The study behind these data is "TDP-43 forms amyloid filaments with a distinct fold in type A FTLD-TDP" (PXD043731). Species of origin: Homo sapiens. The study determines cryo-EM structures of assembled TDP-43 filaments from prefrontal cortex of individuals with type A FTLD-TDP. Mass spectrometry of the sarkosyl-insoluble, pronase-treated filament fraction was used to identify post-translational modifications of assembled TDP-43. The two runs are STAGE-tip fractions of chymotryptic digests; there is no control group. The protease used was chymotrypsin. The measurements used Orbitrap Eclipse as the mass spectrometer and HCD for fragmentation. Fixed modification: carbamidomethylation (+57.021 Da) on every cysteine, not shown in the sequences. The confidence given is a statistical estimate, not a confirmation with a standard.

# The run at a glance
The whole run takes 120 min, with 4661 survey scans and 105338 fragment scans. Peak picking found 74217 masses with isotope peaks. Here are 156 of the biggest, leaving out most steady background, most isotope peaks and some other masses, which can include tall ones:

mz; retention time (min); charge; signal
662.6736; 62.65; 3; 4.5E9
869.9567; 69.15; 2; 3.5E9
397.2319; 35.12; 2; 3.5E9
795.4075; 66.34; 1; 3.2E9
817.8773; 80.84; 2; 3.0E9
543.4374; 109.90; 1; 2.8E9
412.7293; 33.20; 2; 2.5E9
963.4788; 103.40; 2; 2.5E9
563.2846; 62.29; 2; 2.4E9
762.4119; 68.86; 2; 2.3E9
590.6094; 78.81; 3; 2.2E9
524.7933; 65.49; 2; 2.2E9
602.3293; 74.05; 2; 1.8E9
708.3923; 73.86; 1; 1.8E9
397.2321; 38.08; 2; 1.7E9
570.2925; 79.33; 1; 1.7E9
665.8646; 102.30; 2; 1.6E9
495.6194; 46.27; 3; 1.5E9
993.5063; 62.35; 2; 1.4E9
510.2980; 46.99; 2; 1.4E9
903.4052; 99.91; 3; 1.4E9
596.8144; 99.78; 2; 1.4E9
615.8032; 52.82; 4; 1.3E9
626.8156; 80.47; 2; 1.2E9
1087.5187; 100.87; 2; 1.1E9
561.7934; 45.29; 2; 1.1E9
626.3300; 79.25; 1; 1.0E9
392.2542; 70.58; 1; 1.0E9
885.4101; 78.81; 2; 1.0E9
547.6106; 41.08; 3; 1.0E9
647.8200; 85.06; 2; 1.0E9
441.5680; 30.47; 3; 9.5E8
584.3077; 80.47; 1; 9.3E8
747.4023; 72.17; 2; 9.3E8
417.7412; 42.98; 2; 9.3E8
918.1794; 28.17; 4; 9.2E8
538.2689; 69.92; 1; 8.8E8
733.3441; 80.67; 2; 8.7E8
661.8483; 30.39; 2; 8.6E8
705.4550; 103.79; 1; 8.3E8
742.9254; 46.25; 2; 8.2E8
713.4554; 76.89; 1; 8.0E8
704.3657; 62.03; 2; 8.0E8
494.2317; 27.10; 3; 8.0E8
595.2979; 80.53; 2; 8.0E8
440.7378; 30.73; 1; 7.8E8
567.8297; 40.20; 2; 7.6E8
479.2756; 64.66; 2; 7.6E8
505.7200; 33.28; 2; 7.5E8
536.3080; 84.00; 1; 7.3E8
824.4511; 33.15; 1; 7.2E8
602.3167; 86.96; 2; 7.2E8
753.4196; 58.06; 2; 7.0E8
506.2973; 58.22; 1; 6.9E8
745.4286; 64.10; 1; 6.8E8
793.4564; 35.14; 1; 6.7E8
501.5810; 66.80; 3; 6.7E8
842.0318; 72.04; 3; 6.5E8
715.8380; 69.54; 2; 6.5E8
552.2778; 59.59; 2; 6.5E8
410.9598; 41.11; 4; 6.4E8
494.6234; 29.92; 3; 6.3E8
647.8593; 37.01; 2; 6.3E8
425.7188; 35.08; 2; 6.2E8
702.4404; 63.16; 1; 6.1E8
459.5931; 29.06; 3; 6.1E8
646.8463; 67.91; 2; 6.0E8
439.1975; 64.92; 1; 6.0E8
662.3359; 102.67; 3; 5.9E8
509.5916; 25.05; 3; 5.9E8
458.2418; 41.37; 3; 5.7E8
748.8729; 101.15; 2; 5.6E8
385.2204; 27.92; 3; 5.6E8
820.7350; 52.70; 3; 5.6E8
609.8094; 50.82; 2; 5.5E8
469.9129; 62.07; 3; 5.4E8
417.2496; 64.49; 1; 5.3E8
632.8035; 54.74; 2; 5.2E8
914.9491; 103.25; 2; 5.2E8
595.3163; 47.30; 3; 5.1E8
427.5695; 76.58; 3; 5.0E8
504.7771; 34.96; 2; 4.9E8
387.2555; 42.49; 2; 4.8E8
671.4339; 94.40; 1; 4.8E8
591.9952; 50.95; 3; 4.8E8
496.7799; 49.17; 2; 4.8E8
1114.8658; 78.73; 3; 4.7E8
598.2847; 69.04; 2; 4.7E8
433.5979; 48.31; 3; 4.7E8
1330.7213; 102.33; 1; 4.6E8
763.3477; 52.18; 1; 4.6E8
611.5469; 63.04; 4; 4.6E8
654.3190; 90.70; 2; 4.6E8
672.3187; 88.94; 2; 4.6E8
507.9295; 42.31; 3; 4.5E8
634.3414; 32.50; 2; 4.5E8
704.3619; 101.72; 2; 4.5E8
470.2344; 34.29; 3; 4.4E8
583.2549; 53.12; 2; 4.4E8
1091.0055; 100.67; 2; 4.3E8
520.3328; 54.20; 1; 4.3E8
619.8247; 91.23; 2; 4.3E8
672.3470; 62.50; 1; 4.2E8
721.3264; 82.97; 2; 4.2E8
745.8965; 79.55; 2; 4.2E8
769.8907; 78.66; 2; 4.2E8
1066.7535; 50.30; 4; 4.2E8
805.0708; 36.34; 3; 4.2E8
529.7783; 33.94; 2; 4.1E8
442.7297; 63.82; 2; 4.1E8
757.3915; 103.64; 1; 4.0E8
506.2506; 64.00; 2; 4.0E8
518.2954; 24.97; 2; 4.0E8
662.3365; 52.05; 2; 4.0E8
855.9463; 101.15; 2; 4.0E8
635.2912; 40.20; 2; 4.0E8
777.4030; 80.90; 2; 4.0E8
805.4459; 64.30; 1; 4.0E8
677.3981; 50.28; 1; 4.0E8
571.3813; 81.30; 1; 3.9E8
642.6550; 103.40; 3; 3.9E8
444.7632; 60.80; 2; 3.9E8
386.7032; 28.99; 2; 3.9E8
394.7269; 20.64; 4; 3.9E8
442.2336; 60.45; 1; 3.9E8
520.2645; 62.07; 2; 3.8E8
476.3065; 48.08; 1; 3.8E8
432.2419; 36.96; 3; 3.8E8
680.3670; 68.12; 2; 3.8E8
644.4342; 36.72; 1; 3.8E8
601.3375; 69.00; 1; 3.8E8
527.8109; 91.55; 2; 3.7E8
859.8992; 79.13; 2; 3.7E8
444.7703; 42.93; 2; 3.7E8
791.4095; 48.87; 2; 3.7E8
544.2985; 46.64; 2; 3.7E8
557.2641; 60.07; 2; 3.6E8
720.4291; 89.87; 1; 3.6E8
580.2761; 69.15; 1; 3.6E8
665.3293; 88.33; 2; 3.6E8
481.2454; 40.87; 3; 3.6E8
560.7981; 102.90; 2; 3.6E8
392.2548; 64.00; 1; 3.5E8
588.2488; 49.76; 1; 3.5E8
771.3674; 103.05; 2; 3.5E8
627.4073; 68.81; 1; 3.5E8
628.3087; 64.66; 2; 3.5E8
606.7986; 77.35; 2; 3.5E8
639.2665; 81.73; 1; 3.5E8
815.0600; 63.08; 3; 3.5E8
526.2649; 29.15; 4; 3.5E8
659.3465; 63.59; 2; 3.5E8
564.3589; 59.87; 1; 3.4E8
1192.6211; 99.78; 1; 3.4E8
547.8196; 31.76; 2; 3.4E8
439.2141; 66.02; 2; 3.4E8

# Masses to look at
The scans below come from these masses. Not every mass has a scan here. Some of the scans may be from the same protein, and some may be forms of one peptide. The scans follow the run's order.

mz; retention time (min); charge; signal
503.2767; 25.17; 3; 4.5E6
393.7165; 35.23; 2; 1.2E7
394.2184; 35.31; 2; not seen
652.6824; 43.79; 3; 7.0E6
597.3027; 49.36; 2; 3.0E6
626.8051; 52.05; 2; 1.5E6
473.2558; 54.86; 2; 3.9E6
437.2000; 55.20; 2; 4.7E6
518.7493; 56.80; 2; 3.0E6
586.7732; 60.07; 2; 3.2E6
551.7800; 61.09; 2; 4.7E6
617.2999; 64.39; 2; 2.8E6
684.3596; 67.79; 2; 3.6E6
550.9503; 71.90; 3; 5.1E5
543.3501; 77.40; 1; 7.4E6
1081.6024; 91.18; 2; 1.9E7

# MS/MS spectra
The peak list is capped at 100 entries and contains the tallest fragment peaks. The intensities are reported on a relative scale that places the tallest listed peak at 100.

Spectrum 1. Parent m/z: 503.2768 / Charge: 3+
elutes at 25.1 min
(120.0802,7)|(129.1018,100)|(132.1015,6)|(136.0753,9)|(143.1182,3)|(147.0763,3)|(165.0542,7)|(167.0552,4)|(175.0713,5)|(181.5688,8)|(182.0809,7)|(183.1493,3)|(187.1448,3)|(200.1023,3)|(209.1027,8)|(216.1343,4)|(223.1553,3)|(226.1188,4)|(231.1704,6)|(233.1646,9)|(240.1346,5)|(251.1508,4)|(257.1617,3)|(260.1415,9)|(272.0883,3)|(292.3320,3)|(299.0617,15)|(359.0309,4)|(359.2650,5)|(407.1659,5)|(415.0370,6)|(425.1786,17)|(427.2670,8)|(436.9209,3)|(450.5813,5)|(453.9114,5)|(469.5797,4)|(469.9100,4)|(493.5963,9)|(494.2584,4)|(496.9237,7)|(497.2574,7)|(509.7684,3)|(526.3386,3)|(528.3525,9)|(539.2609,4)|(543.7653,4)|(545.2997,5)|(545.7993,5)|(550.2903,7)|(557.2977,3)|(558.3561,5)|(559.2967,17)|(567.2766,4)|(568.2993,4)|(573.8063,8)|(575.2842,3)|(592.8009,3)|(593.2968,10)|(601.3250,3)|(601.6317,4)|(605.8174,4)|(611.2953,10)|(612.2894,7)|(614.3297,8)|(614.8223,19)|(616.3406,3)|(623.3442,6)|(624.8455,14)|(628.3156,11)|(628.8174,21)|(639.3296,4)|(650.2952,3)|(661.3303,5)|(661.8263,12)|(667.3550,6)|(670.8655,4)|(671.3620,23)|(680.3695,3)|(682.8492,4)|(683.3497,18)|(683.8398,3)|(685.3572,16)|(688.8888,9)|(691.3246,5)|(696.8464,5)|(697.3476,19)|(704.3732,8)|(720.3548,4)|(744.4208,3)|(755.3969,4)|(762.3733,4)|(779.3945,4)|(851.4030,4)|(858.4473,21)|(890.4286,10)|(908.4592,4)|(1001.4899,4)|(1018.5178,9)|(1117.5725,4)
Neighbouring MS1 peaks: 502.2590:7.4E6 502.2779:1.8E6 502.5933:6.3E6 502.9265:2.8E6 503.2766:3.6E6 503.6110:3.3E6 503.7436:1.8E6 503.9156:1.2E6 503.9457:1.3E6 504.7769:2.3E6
Rank 1: MKSSDSSKVAQKVL (confidence 90%)
From: Dedicator of cytokinesis protein 9 (DOCK9, Q9BZ29)
Ions assigned: y(1) = 132.1015 | y(2) = 231.1704 | b(2) = 260.1415 | y(3) = 359.2650 | y(5) = 558.3561 | b(11)++ = 575.2842 | y(12)-NH3++ = 616.3406 | y(12)++ = 624.8455 | b(12)++ = 639.3296 | y(13)-NH3++ = 680.3695 | y(13)++ = 688.8888 | b(8) = 851.4030

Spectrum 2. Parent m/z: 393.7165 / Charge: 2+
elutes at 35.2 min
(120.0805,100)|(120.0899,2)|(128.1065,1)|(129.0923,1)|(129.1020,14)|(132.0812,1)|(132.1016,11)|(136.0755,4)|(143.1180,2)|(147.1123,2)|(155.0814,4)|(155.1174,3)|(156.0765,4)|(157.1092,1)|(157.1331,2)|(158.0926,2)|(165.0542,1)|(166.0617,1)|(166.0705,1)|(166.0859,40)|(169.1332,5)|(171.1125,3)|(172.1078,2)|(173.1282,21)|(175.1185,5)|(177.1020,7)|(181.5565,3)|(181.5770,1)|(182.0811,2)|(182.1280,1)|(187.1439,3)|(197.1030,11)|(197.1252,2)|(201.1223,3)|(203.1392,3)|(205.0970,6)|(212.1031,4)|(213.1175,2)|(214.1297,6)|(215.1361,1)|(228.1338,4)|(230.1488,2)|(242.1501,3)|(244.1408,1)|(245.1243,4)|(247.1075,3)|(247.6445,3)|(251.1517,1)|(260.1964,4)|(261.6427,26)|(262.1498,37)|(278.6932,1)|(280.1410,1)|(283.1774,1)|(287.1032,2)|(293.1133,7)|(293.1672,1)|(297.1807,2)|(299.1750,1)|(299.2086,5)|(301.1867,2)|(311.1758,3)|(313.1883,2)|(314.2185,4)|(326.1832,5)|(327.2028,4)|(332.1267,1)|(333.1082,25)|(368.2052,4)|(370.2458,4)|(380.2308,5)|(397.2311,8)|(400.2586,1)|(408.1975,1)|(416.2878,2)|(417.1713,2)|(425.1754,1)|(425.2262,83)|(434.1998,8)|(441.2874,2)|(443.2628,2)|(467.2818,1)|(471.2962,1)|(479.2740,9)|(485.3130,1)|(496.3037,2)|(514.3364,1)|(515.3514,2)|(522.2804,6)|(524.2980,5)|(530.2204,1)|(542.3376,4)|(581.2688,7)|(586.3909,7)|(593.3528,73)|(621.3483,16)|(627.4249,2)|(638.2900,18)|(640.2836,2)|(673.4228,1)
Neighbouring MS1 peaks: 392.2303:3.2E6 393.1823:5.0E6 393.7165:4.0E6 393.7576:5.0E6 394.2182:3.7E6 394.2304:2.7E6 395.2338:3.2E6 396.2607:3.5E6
Rank 1: GRPGGPVF (confidence 55%)
From: Dedicator of cytokinesis protein 9 (DOCK9, Q9BZ29), if the peptide is right
Ions assigned: Imm-F = 120.0805 | int. PG = 155.0814 | y(1) = 166.0859 | b(2)-NH3 = 197.1030 | int. PGG = 212.1031 | b(5)++ = 213.1175 | b(2) = 214.1297 | b(6)++ = 261.6427 | b(3)-H2O = 293.1672 | b(7)++ = 311.1758 | b(4) = 368.2052 | a(5) = 397.2311 | b(5)-NH3 = 408.1975 | b(5) = 425.2262 | b(6) = 522.2804 | a(7) = 593.3528 | b(7) = 621.3483

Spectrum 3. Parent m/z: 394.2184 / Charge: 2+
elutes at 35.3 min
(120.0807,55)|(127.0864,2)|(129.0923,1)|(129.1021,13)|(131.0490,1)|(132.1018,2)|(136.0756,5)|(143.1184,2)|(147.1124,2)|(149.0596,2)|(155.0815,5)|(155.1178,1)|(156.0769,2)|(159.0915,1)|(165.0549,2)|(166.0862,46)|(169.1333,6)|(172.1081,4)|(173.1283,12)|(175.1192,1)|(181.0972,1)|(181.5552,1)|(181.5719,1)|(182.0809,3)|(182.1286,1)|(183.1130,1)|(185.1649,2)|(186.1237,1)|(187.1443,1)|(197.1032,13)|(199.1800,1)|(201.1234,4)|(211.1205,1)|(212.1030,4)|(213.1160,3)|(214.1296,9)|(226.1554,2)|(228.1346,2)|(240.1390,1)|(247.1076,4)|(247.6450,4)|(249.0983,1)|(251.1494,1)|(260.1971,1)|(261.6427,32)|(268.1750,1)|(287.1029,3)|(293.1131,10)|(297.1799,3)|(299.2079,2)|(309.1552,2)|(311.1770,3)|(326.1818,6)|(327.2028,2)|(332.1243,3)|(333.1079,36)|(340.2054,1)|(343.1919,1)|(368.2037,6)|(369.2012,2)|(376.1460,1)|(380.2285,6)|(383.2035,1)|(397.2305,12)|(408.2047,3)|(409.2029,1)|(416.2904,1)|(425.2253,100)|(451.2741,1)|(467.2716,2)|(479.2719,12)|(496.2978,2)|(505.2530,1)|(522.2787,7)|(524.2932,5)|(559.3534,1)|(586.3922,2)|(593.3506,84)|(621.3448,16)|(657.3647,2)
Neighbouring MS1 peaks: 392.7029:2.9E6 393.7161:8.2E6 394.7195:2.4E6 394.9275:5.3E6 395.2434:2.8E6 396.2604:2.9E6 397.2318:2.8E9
Rank 1: GRPGGPVF selected as M+1 (confidence 98%)
From: Dedicator of cytokinesis protein 9 (DOCK9, Q9BZ29)
Ions assigned: Imm-F = 120.0807 | int. PG-CO = 127.0864 | int. PG = 155.0815 | y(1) = 166.0862 | b(2)-NH3 = 197.1032 | int. PGG = 212.1030 | b(5)++ = 213.1160 | b(2) = 214.1296 | b(6)++ = 261.6427 | int. PGGP = 309.1552 | b(4) = 368.2037 | a(5) = 397.2305 | b(5) = 425.2253 | b(6)-NH3 = 505.2530 | b(6) = 522.2787 | a(7) = 593.3506 | b(7) = 621.3448

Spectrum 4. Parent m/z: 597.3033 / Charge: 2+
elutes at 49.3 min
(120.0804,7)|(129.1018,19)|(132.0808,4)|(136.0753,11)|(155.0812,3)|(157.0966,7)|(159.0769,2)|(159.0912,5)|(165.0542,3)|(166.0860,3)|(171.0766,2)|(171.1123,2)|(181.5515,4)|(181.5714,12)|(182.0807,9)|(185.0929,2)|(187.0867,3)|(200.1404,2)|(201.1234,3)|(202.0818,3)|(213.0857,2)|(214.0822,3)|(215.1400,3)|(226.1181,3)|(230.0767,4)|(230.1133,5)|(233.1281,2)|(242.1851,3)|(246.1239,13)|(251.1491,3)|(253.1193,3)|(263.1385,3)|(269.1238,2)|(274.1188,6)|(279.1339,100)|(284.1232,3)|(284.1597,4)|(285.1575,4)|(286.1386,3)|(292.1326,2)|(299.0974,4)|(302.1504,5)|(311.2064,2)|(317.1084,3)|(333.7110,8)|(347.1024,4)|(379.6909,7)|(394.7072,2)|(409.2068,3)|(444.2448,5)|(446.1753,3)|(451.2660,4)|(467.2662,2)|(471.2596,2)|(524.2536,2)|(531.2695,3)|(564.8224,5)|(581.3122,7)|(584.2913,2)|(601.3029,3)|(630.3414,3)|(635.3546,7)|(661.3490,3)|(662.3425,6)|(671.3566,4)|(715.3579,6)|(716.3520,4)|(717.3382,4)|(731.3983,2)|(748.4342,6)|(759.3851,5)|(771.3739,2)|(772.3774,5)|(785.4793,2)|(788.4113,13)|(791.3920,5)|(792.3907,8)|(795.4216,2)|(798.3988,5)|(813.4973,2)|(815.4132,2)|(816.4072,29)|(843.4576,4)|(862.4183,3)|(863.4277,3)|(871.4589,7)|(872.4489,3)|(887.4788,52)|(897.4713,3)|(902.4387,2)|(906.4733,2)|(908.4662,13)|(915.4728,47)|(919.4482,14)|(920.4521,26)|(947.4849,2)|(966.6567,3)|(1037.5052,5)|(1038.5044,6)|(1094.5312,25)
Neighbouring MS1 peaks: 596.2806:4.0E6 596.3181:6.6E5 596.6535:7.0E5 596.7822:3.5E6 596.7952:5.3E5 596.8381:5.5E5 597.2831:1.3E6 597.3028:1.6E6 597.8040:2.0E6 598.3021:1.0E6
Rank 1: VGECIRTVPY (confidence 99%)
From: Presequence protease, mitochondrial (PITRM1, Q5JRX3)
Ions assigned: a(2) = 129.1018 | Imm-Y = 136.0753 | b(2) = 157.0966 | y(1) = 182.0807 | int. TV = 201.1234 | y(2) = 279.1339 | b(3) = 286.1386 | int. GEC = 347.1024 | b(4) = 446.1753 | int. CIRT = 531.2695 | y(5) = 635.3546 | b(6) = 715.3579 | y(6)-NH3 = 731.3983 | y(6) = 748.4342 | a(7) = 788.4113 | b(7)-H2O = 798.3988 | b(7) = 816.4072 | a(8) = 887.4788 | b(8)-H2O = 897.4713 | y(7) = 908.4662 | b(8) = 915.4728 | y(8) = 1037.5052 | y(8) 13C = 1038.5044 | y(9) = 1094.5312

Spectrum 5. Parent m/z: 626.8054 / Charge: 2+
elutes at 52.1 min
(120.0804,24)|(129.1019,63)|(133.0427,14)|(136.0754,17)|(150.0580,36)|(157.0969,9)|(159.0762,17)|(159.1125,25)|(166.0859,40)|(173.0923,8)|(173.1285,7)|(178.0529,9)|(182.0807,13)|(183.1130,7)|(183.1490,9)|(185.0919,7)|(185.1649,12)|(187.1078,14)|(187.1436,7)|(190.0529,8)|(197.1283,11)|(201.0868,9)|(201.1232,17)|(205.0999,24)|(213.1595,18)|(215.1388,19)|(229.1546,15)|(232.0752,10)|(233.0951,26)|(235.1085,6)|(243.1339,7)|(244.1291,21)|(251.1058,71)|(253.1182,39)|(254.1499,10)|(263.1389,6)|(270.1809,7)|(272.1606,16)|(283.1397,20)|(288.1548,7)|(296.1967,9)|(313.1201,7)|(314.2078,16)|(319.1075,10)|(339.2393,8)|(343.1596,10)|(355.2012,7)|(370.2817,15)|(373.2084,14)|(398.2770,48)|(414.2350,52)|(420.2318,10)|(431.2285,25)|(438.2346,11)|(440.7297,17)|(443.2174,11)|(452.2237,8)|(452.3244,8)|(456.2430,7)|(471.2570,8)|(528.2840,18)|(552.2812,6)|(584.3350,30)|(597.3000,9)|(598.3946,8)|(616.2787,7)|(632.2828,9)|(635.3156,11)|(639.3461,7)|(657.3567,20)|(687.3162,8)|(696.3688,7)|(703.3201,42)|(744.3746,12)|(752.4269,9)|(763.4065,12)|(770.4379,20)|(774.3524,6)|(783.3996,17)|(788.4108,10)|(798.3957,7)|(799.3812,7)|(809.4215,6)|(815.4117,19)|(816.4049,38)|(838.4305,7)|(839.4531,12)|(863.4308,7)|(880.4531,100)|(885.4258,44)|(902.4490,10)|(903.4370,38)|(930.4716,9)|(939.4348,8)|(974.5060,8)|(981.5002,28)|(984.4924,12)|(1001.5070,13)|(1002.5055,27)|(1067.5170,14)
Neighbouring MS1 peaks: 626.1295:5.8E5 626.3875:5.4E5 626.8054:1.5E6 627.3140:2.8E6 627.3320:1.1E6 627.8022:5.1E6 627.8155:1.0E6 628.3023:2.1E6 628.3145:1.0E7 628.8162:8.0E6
Rank 1: KGNMNSAISVTM (confidence 99%)
From: Dedicator of cytokinesis protein 9 (DOCK9, Q9BZ29)
Ions assigned: y(1) = 150.0580 | y(2)-H2O = 233.0951 | y(2) = 251.1058 | int. SAI-H2O = 254.1499 | int. SAI = 272.1606 | b(3)-NH3 = 283.1397 | int. SVT = 288.1548 | b(7)-H2O++ = 343.1596 | b(9)-H2O++ = 443.2174 | b(9)++ = 452.2237 | b(11)++ = 552.2812 | b(6) = 632.2828 | b(7) = 703.3201 | a(8) = 788.4108 | b(8)-H2O = 798.3957 | b(8)-NH3 = 799.3812 | b(8) = 816.4049 | b(9)-H2O = 885.4258 | b(9) = 903.4370 | a(10) = 974.5060 | b(10)-H2O = 984.4924 | b(10) = 1002.5055

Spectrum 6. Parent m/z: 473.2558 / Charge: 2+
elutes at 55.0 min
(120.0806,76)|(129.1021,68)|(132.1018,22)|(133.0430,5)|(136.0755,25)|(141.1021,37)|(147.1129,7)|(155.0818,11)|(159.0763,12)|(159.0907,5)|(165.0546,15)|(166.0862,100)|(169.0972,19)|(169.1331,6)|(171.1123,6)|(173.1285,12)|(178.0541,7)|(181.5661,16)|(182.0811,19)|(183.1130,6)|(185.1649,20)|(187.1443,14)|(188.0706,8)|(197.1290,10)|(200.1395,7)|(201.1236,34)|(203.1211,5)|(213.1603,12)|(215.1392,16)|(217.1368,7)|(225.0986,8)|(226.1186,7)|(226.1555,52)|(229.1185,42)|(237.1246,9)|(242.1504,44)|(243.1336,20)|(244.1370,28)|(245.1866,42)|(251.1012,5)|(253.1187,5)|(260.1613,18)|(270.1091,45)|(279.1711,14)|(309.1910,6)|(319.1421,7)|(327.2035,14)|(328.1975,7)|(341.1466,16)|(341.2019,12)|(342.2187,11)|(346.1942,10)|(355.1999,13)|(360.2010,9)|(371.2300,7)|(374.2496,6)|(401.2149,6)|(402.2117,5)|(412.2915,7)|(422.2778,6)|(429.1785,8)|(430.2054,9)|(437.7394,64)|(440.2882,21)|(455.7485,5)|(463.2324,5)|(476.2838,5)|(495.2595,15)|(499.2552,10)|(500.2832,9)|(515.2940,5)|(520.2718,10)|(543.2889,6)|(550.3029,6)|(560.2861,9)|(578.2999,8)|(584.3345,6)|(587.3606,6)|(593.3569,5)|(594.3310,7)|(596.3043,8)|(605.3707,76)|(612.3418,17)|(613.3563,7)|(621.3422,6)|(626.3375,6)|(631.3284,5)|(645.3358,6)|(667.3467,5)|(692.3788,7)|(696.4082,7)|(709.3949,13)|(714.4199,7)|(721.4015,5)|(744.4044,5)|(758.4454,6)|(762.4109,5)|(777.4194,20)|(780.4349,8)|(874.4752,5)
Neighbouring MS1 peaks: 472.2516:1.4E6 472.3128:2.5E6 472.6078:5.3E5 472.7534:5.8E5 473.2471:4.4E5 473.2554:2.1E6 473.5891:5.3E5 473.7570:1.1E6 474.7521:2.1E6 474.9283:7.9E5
Rank 1: APGDPKTLF (confidence 99%)
From: Dedicator of cytokinesis protein 9 (DOCK9, Q9BZ29)
Ions assigned: Imm-F = 120.0806 | a(2) = 141.1021 | y(1) = 166.0862 | b(2) = 169.0972 | b(3) = 226.1186 | int. PGD = 270.1091 | y(2) = 279.1711 | int. PKT-H2O = 309.1910 | int. PKT = 327.2035 | b(4) = 341.1466 | y(8)++ = 437.7394 | int. PKTL = 440.2882 | int. PGDPK = 495.2595 | y(5)-H2O = 587.3606 | int. PGDPKT = 596.3043 | y(5) = 605.3707 | b(7) = 667.3467 | b(8)-H2O = 762.4109 | y(7) = 777.4194 | b(8) = 780.4349 | y(8) = 874.4752

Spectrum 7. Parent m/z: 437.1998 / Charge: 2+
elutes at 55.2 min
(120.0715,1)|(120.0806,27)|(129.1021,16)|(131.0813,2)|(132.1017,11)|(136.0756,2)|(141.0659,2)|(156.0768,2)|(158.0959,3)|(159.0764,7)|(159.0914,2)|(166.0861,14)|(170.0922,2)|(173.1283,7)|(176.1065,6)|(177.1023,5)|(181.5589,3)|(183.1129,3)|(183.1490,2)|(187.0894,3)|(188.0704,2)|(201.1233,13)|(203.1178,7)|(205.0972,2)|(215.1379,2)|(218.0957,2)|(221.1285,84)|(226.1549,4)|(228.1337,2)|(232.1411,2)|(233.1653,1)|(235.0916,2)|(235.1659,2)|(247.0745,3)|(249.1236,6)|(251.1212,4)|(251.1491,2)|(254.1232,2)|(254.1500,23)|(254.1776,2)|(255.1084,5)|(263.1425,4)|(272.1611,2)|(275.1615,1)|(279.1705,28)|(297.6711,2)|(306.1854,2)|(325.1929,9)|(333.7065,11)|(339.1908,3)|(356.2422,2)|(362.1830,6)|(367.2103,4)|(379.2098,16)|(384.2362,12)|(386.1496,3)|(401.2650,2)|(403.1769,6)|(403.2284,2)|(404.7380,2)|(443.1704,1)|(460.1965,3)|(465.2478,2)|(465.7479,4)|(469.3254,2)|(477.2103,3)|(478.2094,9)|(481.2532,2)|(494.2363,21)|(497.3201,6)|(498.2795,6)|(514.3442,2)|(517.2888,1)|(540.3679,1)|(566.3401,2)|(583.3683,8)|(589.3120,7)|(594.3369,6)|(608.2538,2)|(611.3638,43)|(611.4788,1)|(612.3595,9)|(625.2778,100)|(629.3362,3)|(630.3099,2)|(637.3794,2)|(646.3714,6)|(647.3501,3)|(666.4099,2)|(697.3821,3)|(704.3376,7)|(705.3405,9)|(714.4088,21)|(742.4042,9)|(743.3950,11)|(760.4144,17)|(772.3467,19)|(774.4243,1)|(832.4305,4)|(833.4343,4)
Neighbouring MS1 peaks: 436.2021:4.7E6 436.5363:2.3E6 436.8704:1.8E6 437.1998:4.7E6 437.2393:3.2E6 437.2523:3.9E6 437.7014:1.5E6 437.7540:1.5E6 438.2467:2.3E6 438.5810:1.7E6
Rank 1: TFMDRGF (confidence 95%)
From: Dedicator of cytokinesis protein 9 (DOCK9, Q9BZ29)
Ions assigned: Imm-F = 120.0806 | y(1) = 166.0861 | y(2)-H2O = 205.0972 | a(2) = 221.1285 | b(2) = 249.1236 | y(3)-NH3 = 362.1830 | y(3) = 379.2098 | int. MDR = 403.1769 | int. MDRG = 460.1965 | y(4)-NH3 = 477.2103 | y(4) = 494.2363 | y(5)-NH3 = 608.2538 | y(5) = 625.2778 | y(6) = 772.3467
Further peaks fit a co-eluting peptide: LNRINML [z=2] - y(1) = 132.1017 | b(2) = 228.1337 | y(2) = 263.1425 | b(3) = 384.2362 | b(4) = 497.3201 | b(5) = 611.3638 | y(5) = 646.3714 | b(6) = 742.4042 | y(6) = 760.4144

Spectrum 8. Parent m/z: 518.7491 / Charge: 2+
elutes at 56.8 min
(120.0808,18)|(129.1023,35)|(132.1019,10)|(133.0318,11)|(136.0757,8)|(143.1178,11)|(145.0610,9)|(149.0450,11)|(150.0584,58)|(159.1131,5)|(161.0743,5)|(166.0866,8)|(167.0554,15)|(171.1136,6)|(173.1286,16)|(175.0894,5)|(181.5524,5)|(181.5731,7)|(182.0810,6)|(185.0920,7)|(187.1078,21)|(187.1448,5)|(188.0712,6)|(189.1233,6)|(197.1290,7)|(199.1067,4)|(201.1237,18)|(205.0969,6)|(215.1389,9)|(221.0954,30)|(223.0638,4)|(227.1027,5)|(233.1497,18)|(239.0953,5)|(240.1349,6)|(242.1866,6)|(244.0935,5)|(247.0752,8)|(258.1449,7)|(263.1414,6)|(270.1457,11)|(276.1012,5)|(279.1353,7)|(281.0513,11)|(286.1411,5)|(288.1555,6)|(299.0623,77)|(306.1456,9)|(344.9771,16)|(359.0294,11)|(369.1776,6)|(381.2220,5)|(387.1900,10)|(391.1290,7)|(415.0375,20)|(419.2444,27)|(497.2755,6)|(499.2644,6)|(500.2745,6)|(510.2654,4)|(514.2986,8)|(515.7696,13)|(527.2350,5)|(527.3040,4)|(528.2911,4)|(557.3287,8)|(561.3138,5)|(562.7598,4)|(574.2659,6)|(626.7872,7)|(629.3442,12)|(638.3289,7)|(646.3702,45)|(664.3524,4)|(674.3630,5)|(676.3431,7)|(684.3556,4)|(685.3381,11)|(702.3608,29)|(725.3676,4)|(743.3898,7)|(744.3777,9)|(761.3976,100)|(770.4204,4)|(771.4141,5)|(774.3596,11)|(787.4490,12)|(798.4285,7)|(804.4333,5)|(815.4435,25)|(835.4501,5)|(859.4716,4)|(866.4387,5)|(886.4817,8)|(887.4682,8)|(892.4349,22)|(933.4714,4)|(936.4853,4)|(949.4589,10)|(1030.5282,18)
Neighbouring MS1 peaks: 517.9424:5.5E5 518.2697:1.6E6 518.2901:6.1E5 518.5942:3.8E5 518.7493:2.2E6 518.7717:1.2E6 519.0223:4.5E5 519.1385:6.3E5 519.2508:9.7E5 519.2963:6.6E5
Rank 1: SGMDQVRLM (confidence 99%)
From: Presequence protease, mitochondrial (PITRM1, Q5JRX3)
Ions assigned: b(2) = 145.0610 | y(1) = 150.0584 | y(2) = 263.1414 | b(3) = 276.1012 | b(4) = 391.1290 | y(3) = 419.2444 | int. DQVR = 499.2644 | y(5)-NH3 = 629.3442 | y(5) = 646.3702 | y(6)-H2O = 743.3898 | y(6)-NH3 = 744.3777 | y(6) = 761.3976 | b(7) = 774.3596 | y(7) = 892.4349 | y(8) = 949.4589

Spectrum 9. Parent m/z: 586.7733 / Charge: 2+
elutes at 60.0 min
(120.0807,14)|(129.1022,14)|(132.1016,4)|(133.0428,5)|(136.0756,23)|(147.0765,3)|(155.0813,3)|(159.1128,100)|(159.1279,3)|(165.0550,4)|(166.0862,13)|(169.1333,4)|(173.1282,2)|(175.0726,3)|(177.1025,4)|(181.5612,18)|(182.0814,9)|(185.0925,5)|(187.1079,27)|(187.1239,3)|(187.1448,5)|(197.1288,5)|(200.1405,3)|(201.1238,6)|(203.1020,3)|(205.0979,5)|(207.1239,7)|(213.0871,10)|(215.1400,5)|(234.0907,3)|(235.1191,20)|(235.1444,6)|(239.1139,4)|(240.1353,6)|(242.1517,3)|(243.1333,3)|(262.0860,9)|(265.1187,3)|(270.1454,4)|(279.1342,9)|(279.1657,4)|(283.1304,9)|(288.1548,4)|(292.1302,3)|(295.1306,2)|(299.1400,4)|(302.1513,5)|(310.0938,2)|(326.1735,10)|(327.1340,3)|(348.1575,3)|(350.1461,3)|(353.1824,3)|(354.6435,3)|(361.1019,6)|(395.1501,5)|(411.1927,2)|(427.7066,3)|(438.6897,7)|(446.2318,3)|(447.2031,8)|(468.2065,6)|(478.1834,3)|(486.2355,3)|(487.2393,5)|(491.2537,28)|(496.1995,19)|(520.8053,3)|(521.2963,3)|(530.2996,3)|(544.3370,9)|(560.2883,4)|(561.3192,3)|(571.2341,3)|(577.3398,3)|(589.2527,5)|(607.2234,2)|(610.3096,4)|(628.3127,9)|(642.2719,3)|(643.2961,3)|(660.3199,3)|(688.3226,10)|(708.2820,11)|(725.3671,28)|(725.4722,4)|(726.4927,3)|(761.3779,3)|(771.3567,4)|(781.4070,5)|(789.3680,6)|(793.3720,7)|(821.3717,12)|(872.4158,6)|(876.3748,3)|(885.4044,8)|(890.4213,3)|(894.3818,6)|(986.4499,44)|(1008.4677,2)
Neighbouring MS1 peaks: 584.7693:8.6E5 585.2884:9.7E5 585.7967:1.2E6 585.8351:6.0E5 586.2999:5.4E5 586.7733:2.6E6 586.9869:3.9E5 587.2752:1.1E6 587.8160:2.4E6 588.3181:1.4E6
Rank 1: SVTCPHPDIF (confidence 99%)
From: Dedicator of cytokinesis protein 9 (DOCK9, Q9BZ29)
Ions assigned: Imm-F = 120.0807 | Imm-C(cam) = 133.0428 | a(2) = 159.1128 | y(1) = 166.0862 | b(2) = 187.1079 | b(3)-H2O = 270.1454 | y(2) = 279.1657 | b(3) = 288.1548 | int. PDI = 326.1735 | int. HPD = 350.1461 | int. CPH = 395.1501 | b(8)-H2O++ = 438.6897 | int. PHPD = 447.2031 | y(4) = 491.2537 | int. TCPH = 496.1995 | int. PHPDI = 560.2883 | y(5)-H2O = 610.3096 | y(5) = 628.3127 | y(6) = 725.3671 | b(8)-H2O = 876.3748 | y(7) = 885.4044 | b(8) = 894.3818 | y(8) = 986.4499

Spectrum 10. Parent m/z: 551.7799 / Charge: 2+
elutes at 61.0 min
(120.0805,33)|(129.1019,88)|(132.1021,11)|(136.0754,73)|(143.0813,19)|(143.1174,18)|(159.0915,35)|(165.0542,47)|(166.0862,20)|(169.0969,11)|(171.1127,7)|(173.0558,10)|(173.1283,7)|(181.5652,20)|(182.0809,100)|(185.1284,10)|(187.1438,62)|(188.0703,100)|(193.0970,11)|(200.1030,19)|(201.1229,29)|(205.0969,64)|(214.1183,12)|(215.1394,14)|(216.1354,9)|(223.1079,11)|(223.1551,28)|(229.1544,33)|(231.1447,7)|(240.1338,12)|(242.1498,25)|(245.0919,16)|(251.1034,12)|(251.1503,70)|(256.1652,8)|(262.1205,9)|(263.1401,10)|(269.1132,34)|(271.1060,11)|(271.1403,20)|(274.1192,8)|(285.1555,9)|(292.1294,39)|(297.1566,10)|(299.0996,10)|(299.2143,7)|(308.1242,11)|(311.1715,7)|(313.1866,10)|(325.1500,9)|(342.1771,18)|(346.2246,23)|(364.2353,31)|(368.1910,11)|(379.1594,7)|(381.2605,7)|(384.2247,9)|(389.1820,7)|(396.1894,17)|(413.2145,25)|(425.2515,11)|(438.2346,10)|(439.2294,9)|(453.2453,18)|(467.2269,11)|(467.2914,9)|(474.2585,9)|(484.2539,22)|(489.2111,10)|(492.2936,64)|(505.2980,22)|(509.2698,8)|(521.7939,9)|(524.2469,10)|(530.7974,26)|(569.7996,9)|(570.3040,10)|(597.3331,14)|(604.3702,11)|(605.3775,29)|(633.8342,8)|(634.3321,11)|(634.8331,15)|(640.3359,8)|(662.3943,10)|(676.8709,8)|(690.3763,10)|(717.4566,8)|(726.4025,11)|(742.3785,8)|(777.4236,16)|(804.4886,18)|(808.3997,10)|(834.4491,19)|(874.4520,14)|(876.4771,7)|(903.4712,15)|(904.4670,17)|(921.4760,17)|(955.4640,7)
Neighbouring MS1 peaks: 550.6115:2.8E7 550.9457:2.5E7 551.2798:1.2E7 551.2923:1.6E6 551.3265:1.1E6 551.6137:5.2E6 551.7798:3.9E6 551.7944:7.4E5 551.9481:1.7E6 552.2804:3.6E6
Rank 1: HLIQLGDGSY (confidence 99%)
From: Dedicator of cytokinesis protein 9 (DOCK9, Q9BZ29)
Ions assigned: Imm-Y = 136.0754 | y(1) = 182.0809 | a(2) = 223.1551 | y(2)-H2O = 251.1034 | b(2) = 251.1503 | y(2) = 269.1132 | y(3)-H2O = 308.1242 | b(3)-H2O = 346.2246 | b(3) = 364.2353 | b(4) = 492.2936 | b(5) = 605.3775 | b(6) = 662.3943 | b(7) = 777.4236 | b(8) = 834.4491 | b(9)-H2O = 903.4712 | b(9) = 921.4760

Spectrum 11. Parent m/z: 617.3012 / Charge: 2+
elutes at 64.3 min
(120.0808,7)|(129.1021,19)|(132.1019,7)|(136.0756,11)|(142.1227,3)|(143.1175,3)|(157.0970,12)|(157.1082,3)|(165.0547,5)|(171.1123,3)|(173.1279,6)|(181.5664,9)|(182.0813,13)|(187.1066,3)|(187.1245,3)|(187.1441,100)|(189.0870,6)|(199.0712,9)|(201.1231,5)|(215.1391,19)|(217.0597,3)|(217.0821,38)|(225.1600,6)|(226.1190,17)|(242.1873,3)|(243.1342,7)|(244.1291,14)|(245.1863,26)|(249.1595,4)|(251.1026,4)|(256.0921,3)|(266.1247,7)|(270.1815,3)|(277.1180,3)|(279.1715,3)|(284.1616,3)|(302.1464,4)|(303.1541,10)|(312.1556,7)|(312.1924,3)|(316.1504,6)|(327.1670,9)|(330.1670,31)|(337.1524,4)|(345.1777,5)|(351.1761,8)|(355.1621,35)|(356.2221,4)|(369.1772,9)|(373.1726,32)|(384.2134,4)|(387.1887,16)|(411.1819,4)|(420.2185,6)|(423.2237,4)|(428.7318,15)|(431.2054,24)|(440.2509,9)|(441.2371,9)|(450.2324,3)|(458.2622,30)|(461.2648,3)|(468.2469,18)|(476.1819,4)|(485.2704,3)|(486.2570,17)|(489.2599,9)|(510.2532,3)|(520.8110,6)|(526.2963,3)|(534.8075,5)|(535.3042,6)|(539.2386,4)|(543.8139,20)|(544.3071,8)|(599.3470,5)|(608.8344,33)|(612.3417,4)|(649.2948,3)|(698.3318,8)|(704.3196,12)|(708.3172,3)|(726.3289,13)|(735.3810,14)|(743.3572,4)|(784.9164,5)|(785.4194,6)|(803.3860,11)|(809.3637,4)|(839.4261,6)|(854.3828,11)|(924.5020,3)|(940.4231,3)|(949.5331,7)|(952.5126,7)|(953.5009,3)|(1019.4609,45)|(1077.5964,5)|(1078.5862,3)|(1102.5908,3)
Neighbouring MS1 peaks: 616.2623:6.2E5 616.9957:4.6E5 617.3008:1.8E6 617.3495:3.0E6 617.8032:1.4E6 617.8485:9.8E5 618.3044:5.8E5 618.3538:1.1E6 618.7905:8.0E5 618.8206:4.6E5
Rank 1: TISEVCLHQF (confidence 90%)
From: Dedicator of cytokinesis protein 9 (DOCK9, Q9BZ29)
Ions assigned: Imm-F = 120.0808 | a(2) = 187.1441 | b(2) = 215.1391 | y(2)-NH3 = 277.1180 | b(3)-H2O = 284.1616 | int. ISE-H2O = 312.1556 | int. SEV = 316.1504 | int. ISE = 330.1670 | int. CLH = 411.1819 | int. SEVC = 476.1819 | int. CLHQ = 539.2386 | y(5) = 704.3196 | b(7) = 803.3860 | y(8) = 1019.4609

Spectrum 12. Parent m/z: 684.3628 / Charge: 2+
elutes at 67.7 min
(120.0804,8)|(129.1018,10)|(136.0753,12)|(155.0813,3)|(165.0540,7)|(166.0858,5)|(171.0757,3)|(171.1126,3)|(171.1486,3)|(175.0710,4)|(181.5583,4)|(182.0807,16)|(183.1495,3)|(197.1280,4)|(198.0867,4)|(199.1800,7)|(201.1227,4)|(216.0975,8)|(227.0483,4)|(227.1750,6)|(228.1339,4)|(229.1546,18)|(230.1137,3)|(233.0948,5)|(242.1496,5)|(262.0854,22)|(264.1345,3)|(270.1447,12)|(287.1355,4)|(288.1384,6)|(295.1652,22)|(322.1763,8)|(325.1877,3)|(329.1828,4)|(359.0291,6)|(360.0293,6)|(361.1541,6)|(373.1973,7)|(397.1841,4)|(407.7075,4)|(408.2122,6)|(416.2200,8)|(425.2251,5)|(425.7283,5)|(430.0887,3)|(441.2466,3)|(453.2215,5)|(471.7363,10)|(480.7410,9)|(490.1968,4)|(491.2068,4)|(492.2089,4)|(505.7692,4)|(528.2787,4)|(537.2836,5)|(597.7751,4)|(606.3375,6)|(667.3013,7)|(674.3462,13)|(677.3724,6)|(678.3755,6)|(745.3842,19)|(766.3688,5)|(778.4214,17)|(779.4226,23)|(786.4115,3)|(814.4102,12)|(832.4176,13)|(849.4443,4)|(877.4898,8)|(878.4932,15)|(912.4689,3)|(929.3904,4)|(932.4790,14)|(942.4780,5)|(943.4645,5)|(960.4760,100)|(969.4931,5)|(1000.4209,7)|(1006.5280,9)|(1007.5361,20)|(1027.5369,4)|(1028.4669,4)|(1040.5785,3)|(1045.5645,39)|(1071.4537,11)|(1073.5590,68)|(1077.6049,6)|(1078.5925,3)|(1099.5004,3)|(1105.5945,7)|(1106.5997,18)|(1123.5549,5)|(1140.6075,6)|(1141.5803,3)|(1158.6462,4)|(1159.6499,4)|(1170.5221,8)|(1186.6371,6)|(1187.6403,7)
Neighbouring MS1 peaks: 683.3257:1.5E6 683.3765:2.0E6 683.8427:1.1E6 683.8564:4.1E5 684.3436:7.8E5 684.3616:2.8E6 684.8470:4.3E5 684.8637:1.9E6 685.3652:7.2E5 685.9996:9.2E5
Rank 1: SSIRTEASQLLY (confidence 98%)
From: Dedicator of cytokinesis protein 9 (DOCK9, Q9BZ29)
Ions assigned: Imm-Y = 136.0753 | b(2) = 175.0710 | y(1) = 182.0807 | b(3)-H2O = 270.1447 | int. ASQ = 287.1355 | y(2) = 295.1652 | int. SQL = 329.1828 | b(7)++ = 373.1973 | b(8)-H2O++ = 407.7075 | b(9)-H2O++ = 471.7363 | b(9)++ = 480.7410 | b(5)-NH3 = 528.2787 | b(10)++ = 537.2836 | b(6) = 674.3462 | b(7) = 745.3842 | b(8)-H2O = 814.4102 | b(8) = 832.4176 | a(9) = 932.4790 | b(9) = 960.4760 | a(10) = 1045.5645 | b(10) = 1073.5590 | a(11) = 1158.6462 | a(11) 13C = 1159.6499 | b(11) = 1186.6371 | b(11) 13C = 1187.6403

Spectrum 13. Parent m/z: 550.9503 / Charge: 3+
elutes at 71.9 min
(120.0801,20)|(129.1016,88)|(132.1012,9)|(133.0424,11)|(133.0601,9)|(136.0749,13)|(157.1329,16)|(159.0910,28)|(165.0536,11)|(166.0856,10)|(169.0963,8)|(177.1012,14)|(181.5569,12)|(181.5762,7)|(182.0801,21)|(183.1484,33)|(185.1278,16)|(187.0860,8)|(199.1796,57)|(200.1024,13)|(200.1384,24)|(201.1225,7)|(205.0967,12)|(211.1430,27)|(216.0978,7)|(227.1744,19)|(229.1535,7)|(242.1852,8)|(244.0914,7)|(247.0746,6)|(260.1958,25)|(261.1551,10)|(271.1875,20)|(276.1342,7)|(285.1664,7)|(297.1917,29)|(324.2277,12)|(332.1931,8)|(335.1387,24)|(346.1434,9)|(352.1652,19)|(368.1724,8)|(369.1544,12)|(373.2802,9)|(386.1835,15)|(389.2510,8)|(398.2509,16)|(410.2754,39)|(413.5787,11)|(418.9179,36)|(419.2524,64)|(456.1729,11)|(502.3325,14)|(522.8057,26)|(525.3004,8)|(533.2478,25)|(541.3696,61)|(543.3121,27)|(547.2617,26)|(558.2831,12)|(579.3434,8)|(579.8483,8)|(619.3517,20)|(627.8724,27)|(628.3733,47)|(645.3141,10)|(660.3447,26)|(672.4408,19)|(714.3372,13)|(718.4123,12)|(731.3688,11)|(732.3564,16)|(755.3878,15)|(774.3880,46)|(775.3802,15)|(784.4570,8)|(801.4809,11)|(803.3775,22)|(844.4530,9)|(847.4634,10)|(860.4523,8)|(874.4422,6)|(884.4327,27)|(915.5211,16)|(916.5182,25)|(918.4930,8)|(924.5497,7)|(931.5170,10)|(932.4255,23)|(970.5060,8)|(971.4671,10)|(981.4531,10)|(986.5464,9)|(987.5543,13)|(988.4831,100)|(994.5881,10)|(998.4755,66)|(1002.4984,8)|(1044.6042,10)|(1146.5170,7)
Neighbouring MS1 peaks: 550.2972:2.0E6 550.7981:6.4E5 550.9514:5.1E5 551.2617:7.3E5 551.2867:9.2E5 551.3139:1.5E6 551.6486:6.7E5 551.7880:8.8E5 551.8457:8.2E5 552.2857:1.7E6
Rank 1: RQLCSSAEVDMIKL selected as M+1 (confidence 99%)
From: Dedicator of cytokinesis protein 9 (DOCK9, Q9BZ29)
Ions assigned: y(1) = 132.1012 | Imm-C(cam) = 133.0424 | y(2)-H2O = 242.1852 | y(2) = 260.1958 | b(2) = 285.1664 | y(3) = 373.2802 | b(3) = 398.2509 | b(4) = 558.2831 | y(5) = 619.3517 | b(5) = 645.3141 | b(6)-H2O = 714.3372 | y(6) = 718.4123 | b(6) = 732.3564 | b(7) = 803.3775 | y(7) = 847.4634 | y(8) = 918.4930 | b(8) = 932.4255 | b(10) = 1146.5170

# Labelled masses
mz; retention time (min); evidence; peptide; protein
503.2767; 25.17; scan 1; MKSSDSSKVAQKVL; DOCK9
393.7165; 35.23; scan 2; GRPGGPVF (uncertain); DOCK9, if the peptide is right
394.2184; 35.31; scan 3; GRPGGPVF selected as M+1; DOCK9
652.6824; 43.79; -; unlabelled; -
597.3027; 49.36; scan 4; VGECIRTVPY; PITRM1
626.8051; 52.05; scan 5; KGNMNSAISVTM; DOCK9
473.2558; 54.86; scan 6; APGDPKTLF; DOCK9
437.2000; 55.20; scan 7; TFMDRGF; DOCK9
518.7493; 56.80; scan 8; SGMDQVRLM; PITRM1
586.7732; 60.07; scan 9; SVTCPHPDIF; DOCK9
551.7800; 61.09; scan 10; HLIQLGDGSY; DOCK9
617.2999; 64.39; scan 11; TISEVCLHQF; DOCK9
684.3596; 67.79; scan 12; SSIRTEASQLLY; DOCK9
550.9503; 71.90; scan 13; RQLCSSAEVDMIKL selected as M+1; DOCK9
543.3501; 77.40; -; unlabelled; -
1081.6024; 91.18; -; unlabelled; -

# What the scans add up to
- Scans 1, 3, 5, 6, 7, 9, 10, 11, 12 and 13: 10 peptides of Dedicator of cytokinesis protein 9 (DOCK9, Q9BZ29). These scans cover residues 183-194, 203-212, 465-474, 495-508, 686-693, 1035-1041, 1054-1062, 1336-1345, 1491-1502 and 1963-1976 of its 2069 residues. Scan 2 may belong here too.
- Scans 4 and 8: 2 peptides of Presequence protease, mitochondrial (PITRM1, Q5JRX3). These scans cover residues 741-749 and 866-875 of its 1037 residues.